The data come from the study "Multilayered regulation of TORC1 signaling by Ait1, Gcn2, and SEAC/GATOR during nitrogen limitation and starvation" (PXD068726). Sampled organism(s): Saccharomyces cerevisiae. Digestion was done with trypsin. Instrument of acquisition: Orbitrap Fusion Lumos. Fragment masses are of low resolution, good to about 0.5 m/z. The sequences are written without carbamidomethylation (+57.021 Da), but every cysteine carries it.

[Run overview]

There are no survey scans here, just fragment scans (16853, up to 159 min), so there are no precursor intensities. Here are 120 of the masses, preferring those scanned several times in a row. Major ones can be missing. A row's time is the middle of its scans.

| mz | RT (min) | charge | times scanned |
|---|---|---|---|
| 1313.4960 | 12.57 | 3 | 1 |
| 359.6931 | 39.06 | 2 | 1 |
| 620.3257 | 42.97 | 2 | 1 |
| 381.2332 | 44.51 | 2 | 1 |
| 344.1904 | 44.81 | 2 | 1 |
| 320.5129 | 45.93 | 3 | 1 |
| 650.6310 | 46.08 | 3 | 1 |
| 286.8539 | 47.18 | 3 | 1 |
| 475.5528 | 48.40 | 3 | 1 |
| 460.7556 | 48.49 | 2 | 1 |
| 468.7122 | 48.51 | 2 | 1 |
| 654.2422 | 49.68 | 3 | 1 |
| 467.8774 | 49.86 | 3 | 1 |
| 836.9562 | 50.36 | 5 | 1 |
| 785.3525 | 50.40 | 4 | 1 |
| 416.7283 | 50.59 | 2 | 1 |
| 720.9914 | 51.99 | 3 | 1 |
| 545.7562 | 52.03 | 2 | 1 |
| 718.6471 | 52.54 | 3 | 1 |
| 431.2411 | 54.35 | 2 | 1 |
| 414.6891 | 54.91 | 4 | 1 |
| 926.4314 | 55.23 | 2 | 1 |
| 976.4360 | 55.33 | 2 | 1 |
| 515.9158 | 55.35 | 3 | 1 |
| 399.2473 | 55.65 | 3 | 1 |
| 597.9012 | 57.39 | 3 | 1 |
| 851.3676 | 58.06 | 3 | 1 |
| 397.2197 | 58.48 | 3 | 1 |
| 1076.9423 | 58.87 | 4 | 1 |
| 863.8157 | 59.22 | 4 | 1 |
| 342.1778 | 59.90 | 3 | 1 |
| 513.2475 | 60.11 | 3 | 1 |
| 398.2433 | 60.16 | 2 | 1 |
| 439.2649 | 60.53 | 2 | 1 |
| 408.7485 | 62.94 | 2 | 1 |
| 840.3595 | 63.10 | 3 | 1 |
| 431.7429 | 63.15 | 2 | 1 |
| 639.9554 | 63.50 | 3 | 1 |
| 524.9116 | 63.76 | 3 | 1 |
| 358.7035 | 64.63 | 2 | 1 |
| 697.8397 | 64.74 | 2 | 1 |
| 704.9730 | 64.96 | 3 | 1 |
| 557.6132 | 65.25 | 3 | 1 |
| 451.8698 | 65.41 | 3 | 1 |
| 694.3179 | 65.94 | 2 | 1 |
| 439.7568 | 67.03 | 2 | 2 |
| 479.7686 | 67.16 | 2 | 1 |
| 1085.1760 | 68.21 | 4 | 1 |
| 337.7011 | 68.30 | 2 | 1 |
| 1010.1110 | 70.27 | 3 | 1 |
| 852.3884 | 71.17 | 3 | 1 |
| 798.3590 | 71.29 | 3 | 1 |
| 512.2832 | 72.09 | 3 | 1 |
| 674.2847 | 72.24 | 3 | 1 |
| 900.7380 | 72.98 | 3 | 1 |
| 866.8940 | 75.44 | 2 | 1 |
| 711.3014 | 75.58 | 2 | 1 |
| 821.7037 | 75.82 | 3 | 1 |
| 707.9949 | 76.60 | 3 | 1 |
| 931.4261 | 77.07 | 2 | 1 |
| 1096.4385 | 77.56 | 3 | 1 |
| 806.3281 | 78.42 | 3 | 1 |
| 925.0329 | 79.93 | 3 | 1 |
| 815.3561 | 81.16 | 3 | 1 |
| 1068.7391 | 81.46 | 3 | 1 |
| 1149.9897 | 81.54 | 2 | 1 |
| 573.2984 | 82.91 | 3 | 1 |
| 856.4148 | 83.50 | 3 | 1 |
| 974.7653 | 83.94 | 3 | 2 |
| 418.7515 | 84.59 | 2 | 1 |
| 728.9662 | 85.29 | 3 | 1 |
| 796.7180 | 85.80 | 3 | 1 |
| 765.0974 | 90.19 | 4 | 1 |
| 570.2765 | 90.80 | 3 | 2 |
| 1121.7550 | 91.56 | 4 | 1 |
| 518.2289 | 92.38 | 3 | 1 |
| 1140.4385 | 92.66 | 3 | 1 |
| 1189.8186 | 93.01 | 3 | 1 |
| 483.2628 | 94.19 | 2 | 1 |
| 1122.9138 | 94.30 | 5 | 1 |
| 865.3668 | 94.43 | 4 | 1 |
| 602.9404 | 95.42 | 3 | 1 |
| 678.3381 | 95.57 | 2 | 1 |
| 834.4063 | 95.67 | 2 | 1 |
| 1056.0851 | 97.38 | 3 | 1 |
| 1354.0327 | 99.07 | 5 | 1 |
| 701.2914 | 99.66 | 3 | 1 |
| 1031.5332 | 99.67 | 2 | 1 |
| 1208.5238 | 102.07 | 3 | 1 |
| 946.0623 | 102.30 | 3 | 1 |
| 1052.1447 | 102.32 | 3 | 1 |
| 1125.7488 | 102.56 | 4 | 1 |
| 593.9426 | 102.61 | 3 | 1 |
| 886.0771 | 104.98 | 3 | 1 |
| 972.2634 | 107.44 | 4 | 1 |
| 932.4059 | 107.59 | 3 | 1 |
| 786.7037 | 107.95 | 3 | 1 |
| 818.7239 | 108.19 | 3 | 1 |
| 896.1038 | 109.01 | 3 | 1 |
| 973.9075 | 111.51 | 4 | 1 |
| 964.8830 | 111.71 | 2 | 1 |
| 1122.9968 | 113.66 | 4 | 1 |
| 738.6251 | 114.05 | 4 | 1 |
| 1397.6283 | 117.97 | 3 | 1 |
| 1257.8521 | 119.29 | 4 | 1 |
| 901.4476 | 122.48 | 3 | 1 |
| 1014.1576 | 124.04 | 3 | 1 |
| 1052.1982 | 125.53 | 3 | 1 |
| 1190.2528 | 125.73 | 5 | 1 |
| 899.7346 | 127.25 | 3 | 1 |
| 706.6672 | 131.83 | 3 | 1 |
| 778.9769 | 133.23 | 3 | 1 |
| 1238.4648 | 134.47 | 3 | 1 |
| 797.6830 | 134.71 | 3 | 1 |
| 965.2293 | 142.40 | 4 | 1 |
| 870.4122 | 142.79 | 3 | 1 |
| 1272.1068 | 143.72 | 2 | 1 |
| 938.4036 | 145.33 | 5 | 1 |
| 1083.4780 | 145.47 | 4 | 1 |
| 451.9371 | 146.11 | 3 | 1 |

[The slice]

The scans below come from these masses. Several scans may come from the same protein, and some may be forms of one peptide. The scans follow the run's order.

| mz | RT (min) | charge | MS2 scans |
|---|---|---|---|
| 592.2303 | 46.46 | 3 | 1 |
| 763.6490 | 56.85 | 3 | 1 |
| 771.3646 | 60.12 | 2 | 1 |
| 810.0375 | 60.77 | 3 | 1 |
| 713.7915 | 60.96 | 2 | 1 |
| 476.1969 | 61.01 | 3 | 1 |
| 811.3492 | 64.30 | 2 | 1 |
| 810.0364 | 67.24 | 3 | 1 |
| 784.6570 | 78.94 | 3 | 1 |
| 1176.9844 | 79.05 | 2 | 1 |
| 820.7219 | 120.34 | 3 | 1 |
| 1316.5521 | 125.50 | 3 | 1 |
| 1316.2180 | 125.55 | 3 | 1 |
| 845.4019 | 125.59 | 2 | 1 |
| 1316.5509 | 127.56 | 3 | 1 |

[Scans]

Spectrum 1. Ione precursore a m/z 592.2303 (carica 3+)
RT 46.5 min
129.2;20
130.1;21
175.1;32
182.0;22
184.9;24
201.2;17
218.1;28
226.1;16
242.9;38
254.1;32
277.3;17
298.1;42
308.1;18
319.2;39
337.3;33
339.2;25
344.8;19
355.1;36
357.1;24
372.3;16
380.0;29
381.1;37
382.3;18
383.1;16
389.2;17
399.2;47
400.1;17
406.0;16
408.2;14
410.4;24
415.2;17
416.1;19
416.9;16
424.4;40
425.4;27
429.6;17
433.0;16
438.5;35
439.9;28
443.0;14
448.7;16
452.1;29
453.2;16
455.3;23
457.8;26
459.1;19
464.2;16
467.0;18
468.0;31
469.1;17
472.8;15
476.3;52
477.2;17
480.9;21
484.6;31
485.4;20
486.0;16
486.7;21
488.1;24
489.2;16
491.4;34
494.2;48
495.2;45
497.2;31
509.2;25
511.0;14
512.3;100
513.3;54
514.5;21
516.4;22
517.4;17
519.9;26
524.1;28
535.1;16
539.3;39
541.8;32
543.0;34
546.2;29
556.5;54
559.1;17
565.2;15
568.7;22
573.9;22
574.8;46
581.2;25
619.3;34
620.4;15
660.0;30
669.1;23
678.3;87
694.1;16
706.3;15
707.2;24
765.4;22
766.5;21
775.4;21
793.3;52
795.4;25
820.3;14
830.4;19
Fragment ions: 512.3 b4+, 678.3 y7+, 476.3 y5+, 793.3 y8+, 494.2 b4-H2O+, 399.2 b3+, 298.1 b2+, 218.1 y2+, 581.2 b5-H2O+, 130.1 y1-NH3+, 477.2 y5+ isotope, 400.1 b3+ isotope, 389.2 y4+
Peptide candidates:
- HCTISS(ph)DTDSDSGNAK, probability 55%
- HCTIS(ph)SDTDSDSGNAK, probability 30%
- HCTISSDT(ph)DSDSGNAK, probability 10%
Protein: Ribosome quality control complex subunit 2 (RQC2, Q12532)

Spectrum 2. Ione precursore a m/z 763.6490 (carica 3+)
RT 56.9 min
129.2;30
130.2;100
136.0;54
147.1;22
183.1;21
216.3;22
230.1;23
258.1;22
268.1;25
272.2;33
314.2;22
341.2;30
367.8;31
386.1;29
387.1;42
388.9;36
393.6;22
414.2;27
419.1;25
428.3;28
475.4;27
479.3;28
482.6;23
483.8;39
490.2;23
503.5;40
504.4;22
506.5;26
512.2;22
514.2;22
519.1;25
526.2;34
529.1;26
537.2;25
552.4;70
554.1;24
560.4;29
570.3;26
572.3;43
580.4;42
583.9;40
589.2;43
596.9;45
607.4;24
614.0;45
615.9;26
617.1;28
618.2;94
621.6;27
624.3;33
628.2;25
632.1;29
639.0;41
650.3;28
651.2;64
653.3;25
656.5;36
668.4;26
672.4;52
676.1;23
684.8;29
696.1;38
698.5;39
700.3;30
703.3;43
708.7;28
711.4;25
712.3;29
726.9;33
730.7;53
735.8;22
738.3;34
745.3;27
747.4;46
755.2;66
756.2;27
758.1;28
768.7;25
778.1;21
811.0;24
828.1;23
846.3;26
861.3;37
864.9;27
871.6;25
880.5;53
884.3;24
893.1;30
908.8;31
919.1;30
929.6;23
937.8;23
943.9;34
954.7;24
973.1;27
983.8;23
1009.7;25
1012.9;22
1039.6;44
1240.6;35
Fragment ions: 618.2 y5+, 755.2 y6+, 730.7 p-H3PO4+++, 580.4 b12-H3PO4++, 656.5 y10++, 893.1 b16++, 756.2 y6+ isotope, 529.1 b6-NH3+, 519.1 y12+++, 884.3 y7+, 230.1 b3+, 929.6 y15++, 258.1 y2-H2O+, 147.1 y1+, 778.1 y12++
Peptide candidates:
- GGDSNDSTKNNS(ph)FEHDNLEK selected as M+1, probability 90%
Protein: Ribosome quality control complex subunit 2 (RQC2, Q12532)

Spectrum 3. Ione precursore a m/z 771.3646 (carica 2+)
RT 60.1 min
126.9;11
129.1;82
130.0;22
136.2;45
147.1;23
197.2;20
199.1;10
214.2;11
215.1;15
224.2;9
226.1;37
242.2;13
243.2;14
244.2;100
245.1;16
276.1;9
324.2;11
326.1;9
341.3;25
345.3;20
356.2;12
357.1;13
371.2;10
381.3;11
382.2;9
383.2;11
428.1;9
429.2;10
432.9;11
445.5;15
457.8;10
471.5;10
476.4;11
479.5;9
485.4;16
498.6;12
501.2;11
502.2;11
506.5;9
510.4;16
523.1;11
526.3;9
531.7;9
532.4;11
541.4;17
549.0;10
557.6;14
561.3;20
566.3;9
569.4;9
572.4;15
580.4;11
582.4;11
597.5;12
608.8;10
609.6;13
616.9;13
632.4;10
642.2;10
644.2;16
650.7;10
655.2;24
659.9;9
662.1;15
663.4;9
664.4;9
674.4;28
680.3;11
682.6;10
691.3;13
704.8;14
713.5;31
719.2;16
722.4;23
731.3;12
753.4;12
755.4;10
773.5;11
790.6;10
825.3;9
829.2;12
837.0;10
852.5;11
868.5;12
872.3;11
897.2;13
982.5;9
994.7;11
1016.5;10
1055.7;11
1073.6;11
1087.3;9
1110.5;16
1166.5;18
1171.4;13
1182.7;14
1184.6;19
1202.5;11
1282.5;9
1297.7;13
Fragment ions: 244.2 y2+, 129.1 y1-H2O+, 226.1 y2-H2O+, 674.4 y6+, 722.4 p-H3PO4++, 147.1 y1+, 345.3 y3+, 561.3 y5+, 485.4 b5+, 1110.5 b10+, 572.4 b6+, 1171.4 y11+, 1297.7 b13-H3PO4+, 242.2 b2+, 868.5 b8+, 753.4 b7+, 214.2 a2+, 1202.5 y12-H3PO4+, 1073.6 y11-H3PO4+, 371.2 b3+, 1016.5 y10-H3PO4+, 224.2 b2-H2O+, 1282.5 y12-H2O+, 428.1 b4+
Peptide candidates:
- KIEGGST(ph)DIESTPK, probability 80%
- KIEGGS(ph)TDIESTPK, probability 20%
Protein: Histone chaperone ASF1 (ASF1, P32447)

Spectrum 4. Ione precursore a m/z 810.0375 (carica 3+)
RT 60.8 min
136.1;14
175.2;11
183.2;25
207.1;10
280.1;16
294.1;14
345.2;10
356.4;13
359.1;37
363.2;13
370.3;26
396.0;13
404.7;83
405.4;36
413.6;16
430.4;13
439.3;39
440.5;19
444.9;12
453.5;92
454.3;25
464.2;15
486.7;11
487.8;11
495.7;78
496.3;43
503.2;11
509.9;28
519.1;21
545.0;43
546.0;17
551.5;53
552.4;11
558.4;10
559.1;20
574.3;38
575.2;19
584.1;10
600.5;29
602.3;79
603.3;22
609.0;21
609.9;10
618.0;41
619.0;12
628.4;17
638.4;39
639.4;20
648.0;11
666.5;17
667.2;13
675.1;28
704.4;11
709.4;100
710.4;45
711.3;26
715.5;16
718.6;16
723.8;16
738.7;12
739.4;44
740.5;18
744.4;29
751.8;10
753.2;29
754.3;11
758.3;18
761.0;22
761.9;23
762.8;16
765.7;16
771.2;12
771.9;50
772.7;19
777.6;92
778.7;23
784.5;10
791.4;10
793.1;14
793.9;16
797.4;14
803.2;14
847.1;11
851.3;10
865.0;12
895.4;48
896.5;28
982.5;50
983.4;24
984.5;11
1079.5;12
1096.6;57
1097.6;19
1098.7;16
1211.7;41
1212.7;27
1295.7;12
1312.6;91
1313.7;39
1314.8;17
Fragment ions: 709.4 y7+, 777.6 p-H3PO4+++, 1312.6 y13+, 404.7 b8-H3PO4++ or y8++, 602.3 b6+, 1096.6 y11+, 551.5 y5+, 982.5 y10+, 895.4 y9+, 710.4 y7+ isotope, 739.4 b7+, 1211.7 y12+, 618.0 b12-H3PO4++, 1313.7 y13+ isotope, 638.4 y6+, 359.1 b3+, 600.5 b11-H2O++, 896.5 y9+ isotope, 675.1 b13-H3PO4++, 509.9 b10-H3PO4++, 1212.7 y12+ isotope, 370.3 b7++, 983.4 y10+ isotope, 761.9 y15++ or b15-H3PO4++, 603.3 b6+ isotope, 639.4 y6+ isotope, 1097.6 y11+ isotope, 758.3 y22+++ or b14-H2O++, 740.5 b7+ isotope, 723.8 b13++, 718.6 b14-H3PO4++, 464.2 y4+, 363.2 y3+, 503.2 b5+, 552.4 y5+ isotope, 175.2 y1+, 847.1 b17-H3PO4++, 345.2 y3-H2O+
Peptide candidates:
- RSDSGVHS(ph)PITDNSSVASSTTSR, probability 99%
Protein: Resistance to glucose repression protein 1 (REG1, Q00816)

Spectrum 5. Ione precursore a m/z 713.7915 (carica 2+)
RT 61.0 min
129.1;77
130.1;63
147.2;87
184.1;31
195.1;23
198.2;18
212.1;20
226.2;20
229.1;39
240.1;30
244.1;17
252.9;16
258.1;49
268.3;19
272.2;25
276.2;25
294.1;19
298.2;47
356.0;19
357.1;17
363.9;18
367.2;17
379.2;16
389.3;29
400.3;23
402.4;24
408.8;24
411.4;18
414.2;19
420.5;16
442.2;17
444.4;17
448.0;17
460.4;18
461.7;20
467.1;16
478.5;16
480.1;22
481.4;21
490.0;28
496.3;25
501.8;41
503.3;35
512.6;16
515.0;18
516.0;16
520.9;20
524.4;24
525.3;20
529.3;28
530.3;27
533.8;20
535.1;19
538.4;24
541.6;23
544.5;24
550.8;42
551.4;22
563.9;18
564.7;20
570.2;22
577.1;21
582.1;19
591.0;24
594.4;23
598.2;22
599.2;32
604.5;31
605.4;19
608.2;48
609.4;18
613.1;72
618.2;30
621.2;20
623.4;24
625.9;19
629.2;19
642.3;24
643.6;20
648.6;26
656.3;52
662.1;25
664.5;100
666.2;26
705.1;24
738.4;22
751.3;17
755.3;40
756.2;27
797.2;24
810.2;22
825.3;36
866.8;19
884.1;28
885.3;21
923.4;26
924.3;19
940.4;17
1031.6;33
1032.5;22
Fragment ions: 664.5 p-H3PO4++, 147.2 y1+, 129.1 y1-H2O+, 298.2 b3-H3PO4+, 550.8 y9-H3PO4++, 755.3 y6+, 229.1 b2+, 503.3 y4+, 1031.6 y8+, 389.3 y3+, 276.2 y2+, 738.4 y6-NH3+, 1032.5 y8+ isotope, 212.1 b2-NH3+, 940.4 b8-H3PO4+
Peptide candidates:
- NNS(ph)FEHDNLEK, probability 99%
Protein: Ribosome quality control complex subunit 2 (RQC2, Q12532)

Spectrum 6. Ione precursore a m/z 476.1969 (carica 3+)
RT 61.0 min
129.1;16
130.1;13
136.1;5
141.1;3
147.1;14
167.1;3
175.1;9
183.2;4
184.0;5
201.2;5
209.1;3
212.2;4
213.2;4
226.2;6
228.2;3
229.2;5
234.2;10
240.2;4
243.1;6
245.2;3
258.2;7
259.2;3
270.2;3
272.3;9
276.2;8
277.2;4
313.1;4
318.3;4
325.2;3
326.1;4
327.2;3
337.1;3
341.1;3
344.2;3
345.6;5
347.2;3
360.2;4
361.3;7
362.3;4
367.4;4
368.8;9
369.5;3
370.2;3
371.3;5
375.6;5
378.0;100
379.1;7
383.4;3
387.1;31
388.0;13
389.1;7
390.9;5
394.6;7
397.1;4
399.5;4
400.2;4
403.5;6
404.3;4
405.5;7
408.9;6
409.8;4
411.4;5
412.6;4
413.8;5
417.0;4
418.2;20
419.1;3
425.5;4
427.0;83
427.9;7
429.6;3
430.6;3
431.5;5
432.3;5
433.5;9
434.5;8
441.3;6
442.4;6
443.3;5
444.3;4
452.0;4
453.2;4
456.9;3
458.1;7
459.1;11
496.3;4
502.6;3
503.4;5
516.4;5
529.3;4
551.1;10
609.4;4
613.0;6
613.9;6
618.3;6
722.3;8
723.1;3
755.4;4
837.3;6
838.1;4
The same neutral mass as scan 5, in a different charge state and at about the same time. Shared peaks include scan 5's b2+, y1+, y2+ and y6+.
Fragment ions: 378.0 y6++ or b3-H2O+, 129.1 y1-H2O+, 147.1 y1+, 551.1 y9-H3PO4++, 272.3 b4++, 276.2 y2+, 618.3 y5+, 229.2 b2+, 755.4 y6+
Peptide candidates:
- NNS(ph)FEHDNLEK, probability 99%
Protein: Ribosome quality control complex subunit 2 (RQC2, Q12532)

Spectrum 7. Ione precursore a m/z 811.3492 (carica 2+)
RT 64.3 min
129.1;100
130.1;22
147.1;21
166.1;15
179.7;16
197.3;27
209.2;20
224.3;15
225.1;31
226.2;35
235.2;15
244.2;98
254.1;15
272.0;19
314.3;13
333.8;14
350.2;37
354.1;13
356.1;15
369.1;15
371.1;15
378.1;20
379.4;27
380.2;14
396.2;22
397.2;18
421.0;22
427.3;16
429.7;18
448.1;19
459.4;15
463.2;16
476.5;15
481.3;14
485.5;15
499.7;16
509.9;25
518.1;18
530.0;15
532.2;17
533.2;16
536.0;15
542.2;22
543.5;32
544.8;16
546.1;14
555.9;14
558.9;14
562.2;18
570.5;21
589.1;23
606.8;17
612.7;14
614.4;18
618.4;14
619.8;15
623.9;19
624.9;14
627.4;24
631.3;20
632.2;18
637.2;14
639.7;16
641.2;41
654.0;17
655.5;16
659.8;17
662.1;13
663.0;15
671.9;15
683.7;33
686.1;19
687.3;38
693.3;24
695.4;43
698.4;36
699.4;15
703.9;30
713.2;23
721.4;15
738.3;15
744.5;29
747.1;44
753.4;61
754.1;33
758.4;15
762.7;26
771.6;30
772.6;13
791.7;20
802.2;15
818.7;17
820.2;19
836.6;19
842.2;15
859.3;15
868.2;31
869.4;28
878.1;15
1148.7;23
Fragment ions: 129.1 y1-H2O+, 244.2 y2+, 753.4 b7+, 747.1 y13++, 641.2 y5+, 698.4 y13-H3PO4++, 226.2 y2-H2O+, 754.1 y6+, 868.2 b8+, 225.1 b2-NH3+, 147.1 y1+, 802.2 p-H2O++, 371.1 b3+, 354.1 b3-NH3+
Peptide candidates:
- KIEGGS(ph)TDIEST(ph)PK, probability 55%
- KIEGGST(ph)DIEST(ph)PK, probability 30%
- KIEGGS(ph)TDIES(ph)TPK, probability 10%
Protein: Histone chaperone ASF1 (ASF1, P32447)

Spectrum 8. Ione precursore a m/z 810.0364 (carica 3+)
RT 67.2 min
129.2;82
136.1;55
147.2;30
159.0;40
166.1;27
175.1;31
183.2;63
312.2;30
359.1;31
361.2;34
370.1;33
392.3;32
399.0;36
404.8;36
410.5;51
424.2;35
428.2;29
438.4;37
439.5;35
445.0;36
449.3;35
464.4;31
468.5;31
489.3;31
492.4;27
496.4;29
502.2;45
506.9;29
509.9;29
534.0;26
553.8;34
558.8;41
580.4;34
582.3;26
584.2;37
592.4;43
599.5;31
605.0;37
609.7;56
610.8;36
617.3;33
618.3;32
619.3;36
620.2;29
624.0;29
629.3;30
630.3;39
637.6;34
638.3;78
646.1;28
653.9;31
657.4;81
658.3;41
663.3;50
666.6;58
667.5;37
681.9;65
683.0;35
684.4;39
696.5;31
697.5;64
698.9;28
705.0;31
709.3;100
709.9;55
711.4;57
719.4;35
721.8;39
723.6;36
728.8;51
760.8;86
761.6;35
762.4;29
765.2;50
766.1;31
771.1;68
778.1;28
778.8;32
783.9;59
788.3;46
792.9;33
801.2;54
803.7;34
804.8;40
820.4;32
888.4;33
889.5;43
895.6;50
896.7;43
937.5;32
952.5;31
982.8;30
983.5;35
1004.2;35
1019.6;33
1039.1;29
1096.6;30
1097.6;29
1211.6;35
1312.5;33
Same precursor as scan 4, but 6 min later. A modification may sit on another residue here, which would move the fragments between the two sites. Shared peaks include that scan's y1+, y4+, y6+, y7+, y9+, y11+, y12+ and y13+.
Fragment ions: 709.3 y7+, 129.2 a1+, 638.3 y6+, 895.6 y9+, 404.8 b8-H3PO4++ or y8++, 1211.6 y12+, 1312.5 y13+, 359.1 b3+, 175.1 y1+, 464.4 y4+, 1096.6 y11+, 982.8 b19++, 428.2 b4-H3PO4+, 509.9 b10-H3PO4++
Peptide candidates:
- RSDS(ph)GVHSPITDNSSVASSTTSR, probability 85%
- RS(ph)DSGVHSPITDNSSVASSTTSR, probability 10%
Protein: Resistance to glucose repression protein 1 (REG1, Q00816)

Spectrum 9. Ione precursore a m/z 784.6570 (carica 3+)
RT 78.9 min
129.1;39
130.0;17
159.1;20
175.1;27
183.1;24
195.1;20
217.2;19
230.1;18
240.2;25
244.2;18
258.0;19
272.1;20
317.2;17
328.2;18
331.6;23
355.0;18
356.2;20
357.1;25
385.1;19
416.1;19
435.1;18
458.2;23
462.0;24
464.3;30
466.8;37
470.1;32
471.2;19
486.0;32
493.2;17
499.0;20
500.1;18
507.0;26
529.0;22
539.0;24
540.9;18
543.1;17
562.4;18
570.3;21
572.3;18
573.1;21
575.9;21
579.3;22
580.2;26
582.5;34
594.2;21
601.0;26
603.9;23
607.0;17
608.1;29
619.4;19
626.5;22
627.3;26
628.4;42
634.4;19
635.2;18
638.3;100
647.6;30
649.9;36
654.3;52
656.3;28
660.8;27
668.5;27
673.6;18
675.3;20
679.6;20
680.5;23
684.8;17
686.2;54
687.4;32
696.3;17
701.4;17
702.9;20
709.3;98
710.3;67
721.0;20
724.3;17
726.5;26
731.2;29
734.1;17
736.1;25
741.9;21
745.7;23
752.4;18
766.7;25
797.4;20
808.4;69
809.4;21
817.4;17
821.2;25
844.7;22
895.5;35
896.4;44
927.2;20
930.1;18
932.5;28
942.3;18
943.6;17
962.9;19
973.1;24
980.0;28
Fragment ions: 638.3 y6+, 709.3 y7+, 808.4 y8+, 686.2 b12++, 895.5 y9+, 464.3 y4+, 175.1 y1+, 680.5 b13-H3PO4++, 809.4 y8+ isotope, 272.1 b3-H3PO4+, 927.2 b8+, 244.2 y2-H2O+
Peptide candidates:
- S(ph)DSGVHS(ph)PITDNSSVASSTTSR, probability 40%
- SDS(ph)GVHS(ph)PITDNSSVASSTTSR, probability 25%
- SDSGVHS(ph)PITDNS(ph)SVASSTTSR, probability 10%
- SDSGVHS(ph)PIT(ph)DNSSVASSTTSR, probability 10%
- something unlisted, probability 15%
Protein: Resistance to glucose repression protein 1 (REG1, Q00816), if the peptide is right

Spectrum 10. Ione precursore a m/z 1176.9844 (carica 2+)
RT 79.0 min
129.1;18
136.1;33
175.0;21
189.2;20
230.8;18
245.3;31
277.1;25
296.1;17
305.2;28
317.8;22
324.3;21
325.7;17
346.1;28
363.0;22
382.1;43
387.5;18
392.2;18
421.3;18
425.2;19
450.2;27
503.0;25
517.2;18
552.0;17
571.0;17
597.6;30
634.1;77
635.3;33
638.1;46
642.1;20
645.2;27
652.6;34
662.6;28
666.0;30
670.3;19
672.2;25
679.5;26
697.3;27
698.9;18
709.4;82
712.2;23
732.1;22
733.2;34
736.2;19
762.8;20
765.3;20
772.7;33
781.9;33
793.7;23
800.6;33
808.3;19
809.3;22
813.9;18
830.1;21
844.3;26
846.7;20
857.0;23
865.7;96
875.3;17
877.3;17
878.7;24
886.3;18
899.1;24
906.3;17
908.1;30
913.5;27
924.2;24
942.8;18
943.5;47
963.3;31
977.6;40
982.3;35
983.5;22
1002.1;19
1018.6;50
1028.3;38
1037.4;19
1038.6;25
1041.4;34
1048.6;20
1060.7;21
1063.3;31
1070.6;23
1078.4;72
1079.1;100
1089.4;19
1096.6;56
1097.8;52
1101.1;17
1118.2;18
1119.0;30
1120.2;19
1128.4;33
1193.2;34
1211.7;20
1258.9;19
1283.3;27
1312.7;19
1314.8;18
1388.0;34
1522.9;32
Fragment ions: 709.4 y7+, 1096.6 y11+, 638.1 y6+, 982.3 y10+, 1522.9 y15+, 963.3 y18++, 346.1 y3-NH3+, 645.2 b6-H2O+, 899.1 a8+, 363.0 y3+, 732.1 b7-H3PO4+, 983.5 y10+ isotope, 830.1 b7+, 175.0 y1+, 1211.7 y12+, 808.3 y8+, 1312.7 y13+, 877.3 y9-H2O+
Peptide candidates:
- S(ph)DSGVHS(ph)PITDNSSVASSTTSR selected as M+1, probability 60%
- S(ph)DS(ph)GVHSPITDNSSVASSTTSR selected as M+1, probability 25%
- SDS(ph)GVHS(ph)PITDNSSVASSTTSR selected as M+1, probability 10%
Protein: Resistance to glucose repression protein 1 (REG1, Q00816)

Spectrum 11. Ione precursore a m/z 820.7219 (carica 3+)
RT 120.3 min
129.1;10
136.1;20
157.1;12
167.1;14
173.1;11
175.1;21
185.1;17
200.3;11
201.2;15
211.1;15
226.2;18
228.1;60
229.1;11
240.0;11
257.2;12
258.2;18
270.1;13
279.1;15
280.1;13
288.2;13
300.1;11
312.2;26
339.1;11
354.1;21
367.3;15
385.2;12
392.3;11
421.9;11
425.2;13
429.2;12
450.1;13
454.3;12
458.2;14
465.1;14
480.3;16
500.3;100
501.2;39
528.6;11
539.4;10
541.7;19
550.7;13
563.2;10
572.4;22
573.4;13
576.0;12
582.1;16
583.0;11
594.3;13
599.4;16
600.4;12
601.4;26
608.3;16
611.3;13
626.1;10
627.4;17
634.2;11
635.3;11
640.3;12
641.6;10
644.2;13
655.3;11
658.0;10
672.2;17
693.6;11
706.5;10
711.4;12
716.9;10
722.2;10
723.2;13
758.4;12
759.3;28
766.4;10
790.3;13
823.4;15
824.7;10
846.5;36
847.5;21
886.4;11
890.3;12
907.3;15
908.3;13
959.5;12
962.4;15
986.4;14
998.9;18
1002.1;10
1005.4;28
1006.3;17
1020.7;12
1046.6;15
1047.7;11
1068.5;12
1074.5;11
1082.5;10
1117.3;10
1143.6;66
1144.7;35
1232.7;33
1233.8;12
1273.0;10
Fragment ions: 500.3 y4+, 1143.6 y11+, 501.2 y4+ isotope, 846.5 y8+, 1144.7 y11+ isotope, 1005.4 b9+, 759.3 y7+, 601.4 y5+, 312.2 b3+, 572.4 y11++, 847.5 y8+ isotope, 136.1 imm. Y, 258.2 y2-NH3+, 1006.3 b9+ isotope, 1046.6 y10+, 385.2 a4+ or y3-H2O+, 890.3 b8+, 429.2 b5-H3PO4+, 257.2 y2-H2O+, 959.5 y9+, 1047.7 y10+ isotope
Peptide candidates:
- S(ph)GSTNSLYDLAQPSLSSATPQQK, probability 30%
- SGSTNS(ph)LYDLAQPSLSSATPQQK, probability 25%
- SGS(ph)TNSLYDLAQPSLSSATPQQK, probability 20%
- SGSTNSLY(ph)DLAQPSLSSATPQQK, probability 15%
Protein: Resistance to glucose repression protein 1 (REG1, Q00816)

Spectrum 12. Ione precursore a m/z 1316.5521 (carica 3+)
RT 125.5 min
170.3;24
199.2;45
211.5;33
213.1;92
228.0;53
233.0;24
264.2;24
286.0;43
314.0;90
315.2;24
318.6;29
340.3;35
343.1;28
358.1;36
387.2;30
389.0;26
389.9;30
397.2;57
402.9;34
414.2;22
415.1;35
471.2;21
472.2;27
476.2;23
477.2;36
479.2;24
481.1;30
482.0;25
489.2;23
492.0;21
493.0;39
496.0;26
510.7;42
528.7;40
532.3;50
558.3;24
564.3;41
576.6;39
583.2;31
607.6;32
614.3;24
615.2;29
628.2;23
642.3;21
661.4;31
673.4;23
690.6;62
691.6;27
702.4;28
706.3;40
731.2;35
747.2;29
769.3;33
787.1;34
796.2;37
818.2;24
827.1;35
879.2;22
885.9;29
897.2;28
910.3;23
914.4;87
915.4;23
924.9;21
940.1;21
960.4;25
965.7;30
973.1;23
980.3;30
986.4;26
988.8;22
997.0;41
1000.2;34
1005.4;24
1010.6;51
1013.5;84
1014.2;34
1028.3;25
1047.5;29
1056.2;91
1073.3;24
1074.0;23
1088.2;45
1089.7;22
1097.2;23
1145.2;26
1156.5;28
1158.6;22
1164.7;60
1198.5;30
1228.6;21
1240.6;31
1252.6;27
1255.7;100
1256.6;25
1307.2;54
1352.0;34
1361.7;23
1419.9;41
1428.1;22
Fragment ions: 1255.7 y12+ or b11+, 914.4 y8+, 690.6 y6+, 199.2 a2+, 576.6 y5+, 477.2 y4+, 691.6 y6+ isotope, 1097.2 b19-H2O++, 673.4 y6-NH3+, 915.4 y8+ isotope
Peptide candidates:
- LLPDTT(ph)LNYGSDEES(ph)DNGEFNGYGNAVSHNVNTSR selected as M+1, probability 15%
- LLPDT(ph)TLNYGSDEES(ph)DNGEFNGYGNAVSHNVNTSR selected as M+1, probability 15%
- LLPDTTLNYGS(ph)DEES(ph)DNGEFNGYGNAVSHNVNTSR selected as M+1, probability 10%
- LLPDT(ph)T(ph)LNYGSDEESDNGEFNGYGNAVSHNVNTSR selected as M+1, probability 10%
- something unlisted, probability 50%
Protein: Resistance to glucose repression protein 1 (REG1, Q00816), if the peptide is right

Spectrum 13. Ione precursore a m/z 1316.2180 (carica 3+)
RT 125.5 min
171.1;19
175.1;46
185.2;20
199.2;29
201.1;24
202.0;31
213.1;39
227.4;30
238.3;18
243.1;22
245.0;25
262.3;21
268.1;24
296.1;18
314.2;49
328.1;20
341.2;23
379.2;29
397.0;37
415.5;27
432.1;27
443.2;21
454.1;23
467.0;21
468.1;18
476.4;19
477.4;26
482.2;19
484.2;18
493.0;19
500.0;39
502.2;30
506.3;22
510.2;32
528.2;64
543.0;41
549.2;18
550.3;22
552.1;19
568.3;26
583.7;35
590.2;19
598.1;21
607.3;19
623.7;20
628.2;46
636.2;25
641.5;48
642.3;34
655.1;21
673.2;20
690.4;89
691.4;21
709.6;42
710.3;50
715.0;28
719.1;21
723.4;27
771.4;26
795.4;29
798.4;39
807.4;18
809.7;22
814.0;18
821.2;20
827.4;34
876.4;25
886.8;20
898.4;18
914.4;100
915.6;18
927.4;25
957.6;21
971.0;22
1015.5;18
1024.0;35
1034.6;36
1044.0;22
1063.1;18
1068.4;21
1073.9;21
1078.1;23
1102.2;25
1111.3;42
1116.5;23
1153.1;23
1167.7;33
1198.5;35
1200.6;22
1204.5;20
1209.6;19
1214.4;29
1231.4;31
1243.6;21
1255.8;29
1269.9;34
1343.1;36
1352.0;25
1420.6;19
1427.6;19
Fragment ions: 914.4 y8+, 690.4 y6+, 641.5 b6+, 175.1 y1+, 543.0 y10++, 1198.5 y11+, 827.4 y7+, 199.2 a2+, 795.4 y15++, 262.3 y2+, 691.4 y6+ isotope
Peptide candidates:
- LLPDTTLNYGS(ph)DEES(ph)DNGEFNGYGNAVSHNVNTSR, probability 35%
- LLPDTTLNY(ph)GSDEES(ph)DNGEFNGYGNAVSHNVNTSR, probability 15%
- LLPDTTLNY(ph)GS(ph)DEESDNGEFNGYGNAVSHNVNTSR, probability 10%
- LLPDT(ph)TLNYGSDEES(ph)DNGEFNGYGNAVSHNVNTSR, probability 5%
- something unlisted, probability 35%
Protein: Resistance to glucose repression protein 1 (REG1, Q00816), if the peptide is right

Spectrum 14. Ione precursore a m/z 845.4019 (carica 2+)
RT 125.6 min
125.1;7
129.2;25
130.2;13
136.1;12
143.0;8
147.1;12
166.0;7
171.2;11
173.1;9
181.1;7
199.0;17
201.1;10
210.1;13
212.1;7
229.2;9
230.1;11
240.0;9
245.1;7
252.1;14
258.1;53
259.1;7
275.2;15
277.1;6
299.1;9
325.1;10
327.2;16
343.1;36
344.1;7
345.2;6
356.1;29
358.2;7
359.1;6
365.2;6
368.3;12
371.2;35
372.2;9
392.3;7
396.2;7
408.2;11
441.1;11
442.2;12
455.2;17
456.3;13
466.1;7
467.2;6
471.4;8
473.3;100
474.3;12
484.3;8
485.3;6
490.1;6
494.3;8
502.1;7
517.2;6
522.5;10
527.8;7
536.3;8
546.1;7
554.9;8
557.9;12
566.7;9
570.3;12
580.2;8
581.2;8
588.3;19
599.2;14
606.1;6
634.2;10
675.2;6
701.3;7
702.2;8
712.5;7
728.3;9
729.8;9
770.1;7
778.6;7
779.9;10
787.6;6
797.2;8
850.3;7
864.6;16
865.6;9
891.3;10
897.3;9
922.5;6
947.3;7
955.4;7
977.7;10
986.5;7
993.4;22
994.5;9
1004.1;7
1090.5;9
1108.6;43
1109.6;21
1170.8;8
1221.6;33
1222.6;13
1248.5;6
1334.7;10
Fragment ions: 473.3 y4+, 258.1 b3-H3PO4+, 1108.6 y9+, 371.2 b4-H3PO4+, 1221.6 y10+, 356.1 b3+, 129.2 y1-H2O+, 993.4 y8+, 1109.6 y9+ isotope, 588.3 y5+, 455.2 y4-H2O+, 864.6 y7+, 275.2 y2+, 599.2 b6-H3PO4+, 1222.6 y10+ isotope, 147.1 y1+, 136.1 imm. Y, 570.3 y5-H2O+, 474.3 y4+ isotope, 441.1 a4+, 1334.7 y11+, 201.1 b2-H3PO4+, 891.3 b8-H3PO4+, 372.2 b4-H3PO4+ isotope, 728.3 b7-H3PO4+, 994.5 y8+ isotope, 299.1 b2+, 865.6 y7+ isotope, 1090.5 y9-H2O+, 484.3 b5-H3PO4+, 554.9 y9++, 701.3 y6+, 358.2 y3-H2O+
Peptide candidates:
- S(ph)MGLLDEYIDPTKK, probability 99%
Protein: Resistance to glucose repression protein 1 (REG1, Q00816)

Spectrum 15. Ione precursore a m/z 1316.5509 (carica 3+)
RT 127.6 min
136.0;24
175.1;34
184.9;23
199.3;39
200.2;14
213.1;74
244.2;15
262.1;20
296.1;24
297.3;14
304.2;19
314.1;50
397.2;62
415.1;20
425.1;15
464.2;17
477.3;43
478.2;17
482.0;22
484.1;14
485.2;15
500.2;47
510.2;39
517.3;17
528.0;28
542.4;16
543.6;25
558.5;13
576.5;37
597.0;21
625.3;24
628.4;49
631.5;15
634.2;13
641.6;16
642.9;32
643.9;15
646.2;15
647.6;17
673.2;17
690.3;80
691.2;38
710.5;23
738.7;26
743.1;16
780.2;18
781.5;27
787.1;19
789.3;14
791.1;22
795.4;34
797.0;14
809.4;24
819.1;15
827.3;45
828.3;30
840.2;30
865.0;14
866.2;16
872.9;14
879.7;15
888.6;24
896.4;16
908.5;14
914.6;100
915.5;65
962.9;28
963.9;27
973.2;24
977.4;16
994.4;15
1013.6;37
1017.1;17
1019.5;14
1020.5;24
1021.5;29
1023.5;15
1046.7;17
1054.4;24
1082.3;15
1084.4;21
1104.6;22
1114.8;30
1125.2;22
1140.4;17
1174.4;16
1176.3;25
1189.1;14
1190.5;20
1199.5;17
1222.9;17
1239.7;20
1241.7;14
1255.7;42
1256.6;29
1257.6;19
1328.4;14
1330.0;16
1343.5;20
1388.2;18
Fragment ions: 914.6 y8+, 690.3 y6+, 915.5 y8+ isotope, 628.4 y12++ or b11++, 827.3 y7+ or y23-H3PO4+++, 477.3 y4+, 1255.7 y12+, 199.3 a2+, 691.2 y6+ isotope, 576.5 y5+, 1013.6 y9+, 795.4 y15++, 175.1 y1+, 1256.6 y12+ isotope, 738.7 y14++, 136.0 imm. Y, 262.1 y2+, 478.2 y4+ isotope, 244.2 y2-H2O+
Peptide candidates:
- LLPDTTLNYGS(ph)DEES(ph)DNGEFNGYGNAVSHNVNTSR selected as M+1, probability 20%
- LLPDTT(ph)LNYGSDEES(ph)DNGEFNGYGNAVSHNVNTSR selected as M+1, probability 15%
- LLPDT(ph)TLNYGSDEES(ph)DNGEFNGYGNAVSHNVNTSR selected as M+1, probability 15%
- LLPDTTLNY(ph)GSDEES(ph)DNGEFNGYGNAVSHNVNTSR selected as M+1, probability 10%
- something unlisted, probability 40%
Protein: Resistance to glucose repression protein 1 (REG1, Q00816), if the peptide is right

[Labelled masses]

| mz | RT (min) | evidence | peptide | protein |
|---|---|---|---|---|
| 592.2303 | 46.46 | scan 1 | HCTISS(ph)DTDSDSGNAK (site uncertain) | RQC2 |
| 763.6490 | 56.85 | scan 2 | GGDSNDSTKNNS(ph)FEHDNLEK selected as M+1 | RQC2 |
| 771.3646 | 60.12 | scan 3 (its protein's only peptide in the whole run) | KIEGGST(ph)DIESTPK (site uncertain) | ASF1 (rests on one peptide) |
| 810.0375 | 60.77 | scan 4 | RSDSGVHS(ph)PITDNSSVASSTTSR | REG1 |
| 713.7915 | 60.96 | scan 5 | NNS(ph)FEHDNLEK | RQC2 |
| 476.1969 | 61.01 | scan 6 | NNS(ph)FEHDNLEK | RQC2 |
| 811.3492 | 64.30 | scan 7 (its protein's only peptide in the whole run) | KIEGGS(ph)TDIEST(ph)PK (site uncertain) | ASF1 (rests on one peptide) |
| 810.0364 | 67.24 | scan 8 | RSDS(ph)GVHSPITDNSSVASSTTSR (site uncertain) | REG1 |
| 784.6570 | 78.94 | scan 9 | S(ph)DSGVHS(ph)PITDNSSVASSTTSR (only a guess) | REG1, if the peptide is right |
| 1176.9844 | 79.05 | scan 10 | S(ph)DSGVHS(ph)PITDNSSVASSTTSR selected as M+1 (site uncertain) | REG1 |
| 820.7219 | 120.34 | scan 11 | S(ph)GSTNSLYDLAQPSLSSATPQQK (site uncertain) | REG1 |
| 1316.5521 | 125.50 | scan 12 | LLPDTT(ph)LNYGSDEES(ph)DNGEFNGYGNAVSHNVNTSR selected as M+1 (only a guess) | REG1, if the peptide is right |
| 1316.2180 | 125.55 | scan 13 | LLPDTTLNYGS(ph)DEES(ph)DNGEFNGYGNAVSHNVNTSR (only a guess) | REG1, if the peptide is right |
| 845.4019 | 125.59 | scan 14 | S(ph)MGLLDEYIDPTKK | REG1 |
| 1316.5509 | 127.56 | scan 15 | LLPDTTLNYGS(ph)DEES(ph)DNGEFNGYGNAVSHNVNTSR selected as M+1 (only a guess) | REG1, if the peptide is right |

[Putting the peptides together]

- Scans 1, 2, 5 and 6: 3 peptides of Ribosome quality control complex subunit 2 (RQC2, Q12532). These scans cover residues 769-788 and 793-808 of its 1038 residues.
- Scans 4, 8, 10, 11 and 14: 4 peptides of Resistance to glucose repression protein 1 (REG1, Q00816). These scans cover residues 75-88, 569-591 and 773-795 of its 1014 residues. Scans 9, 12, 13 and 15 may belong here too.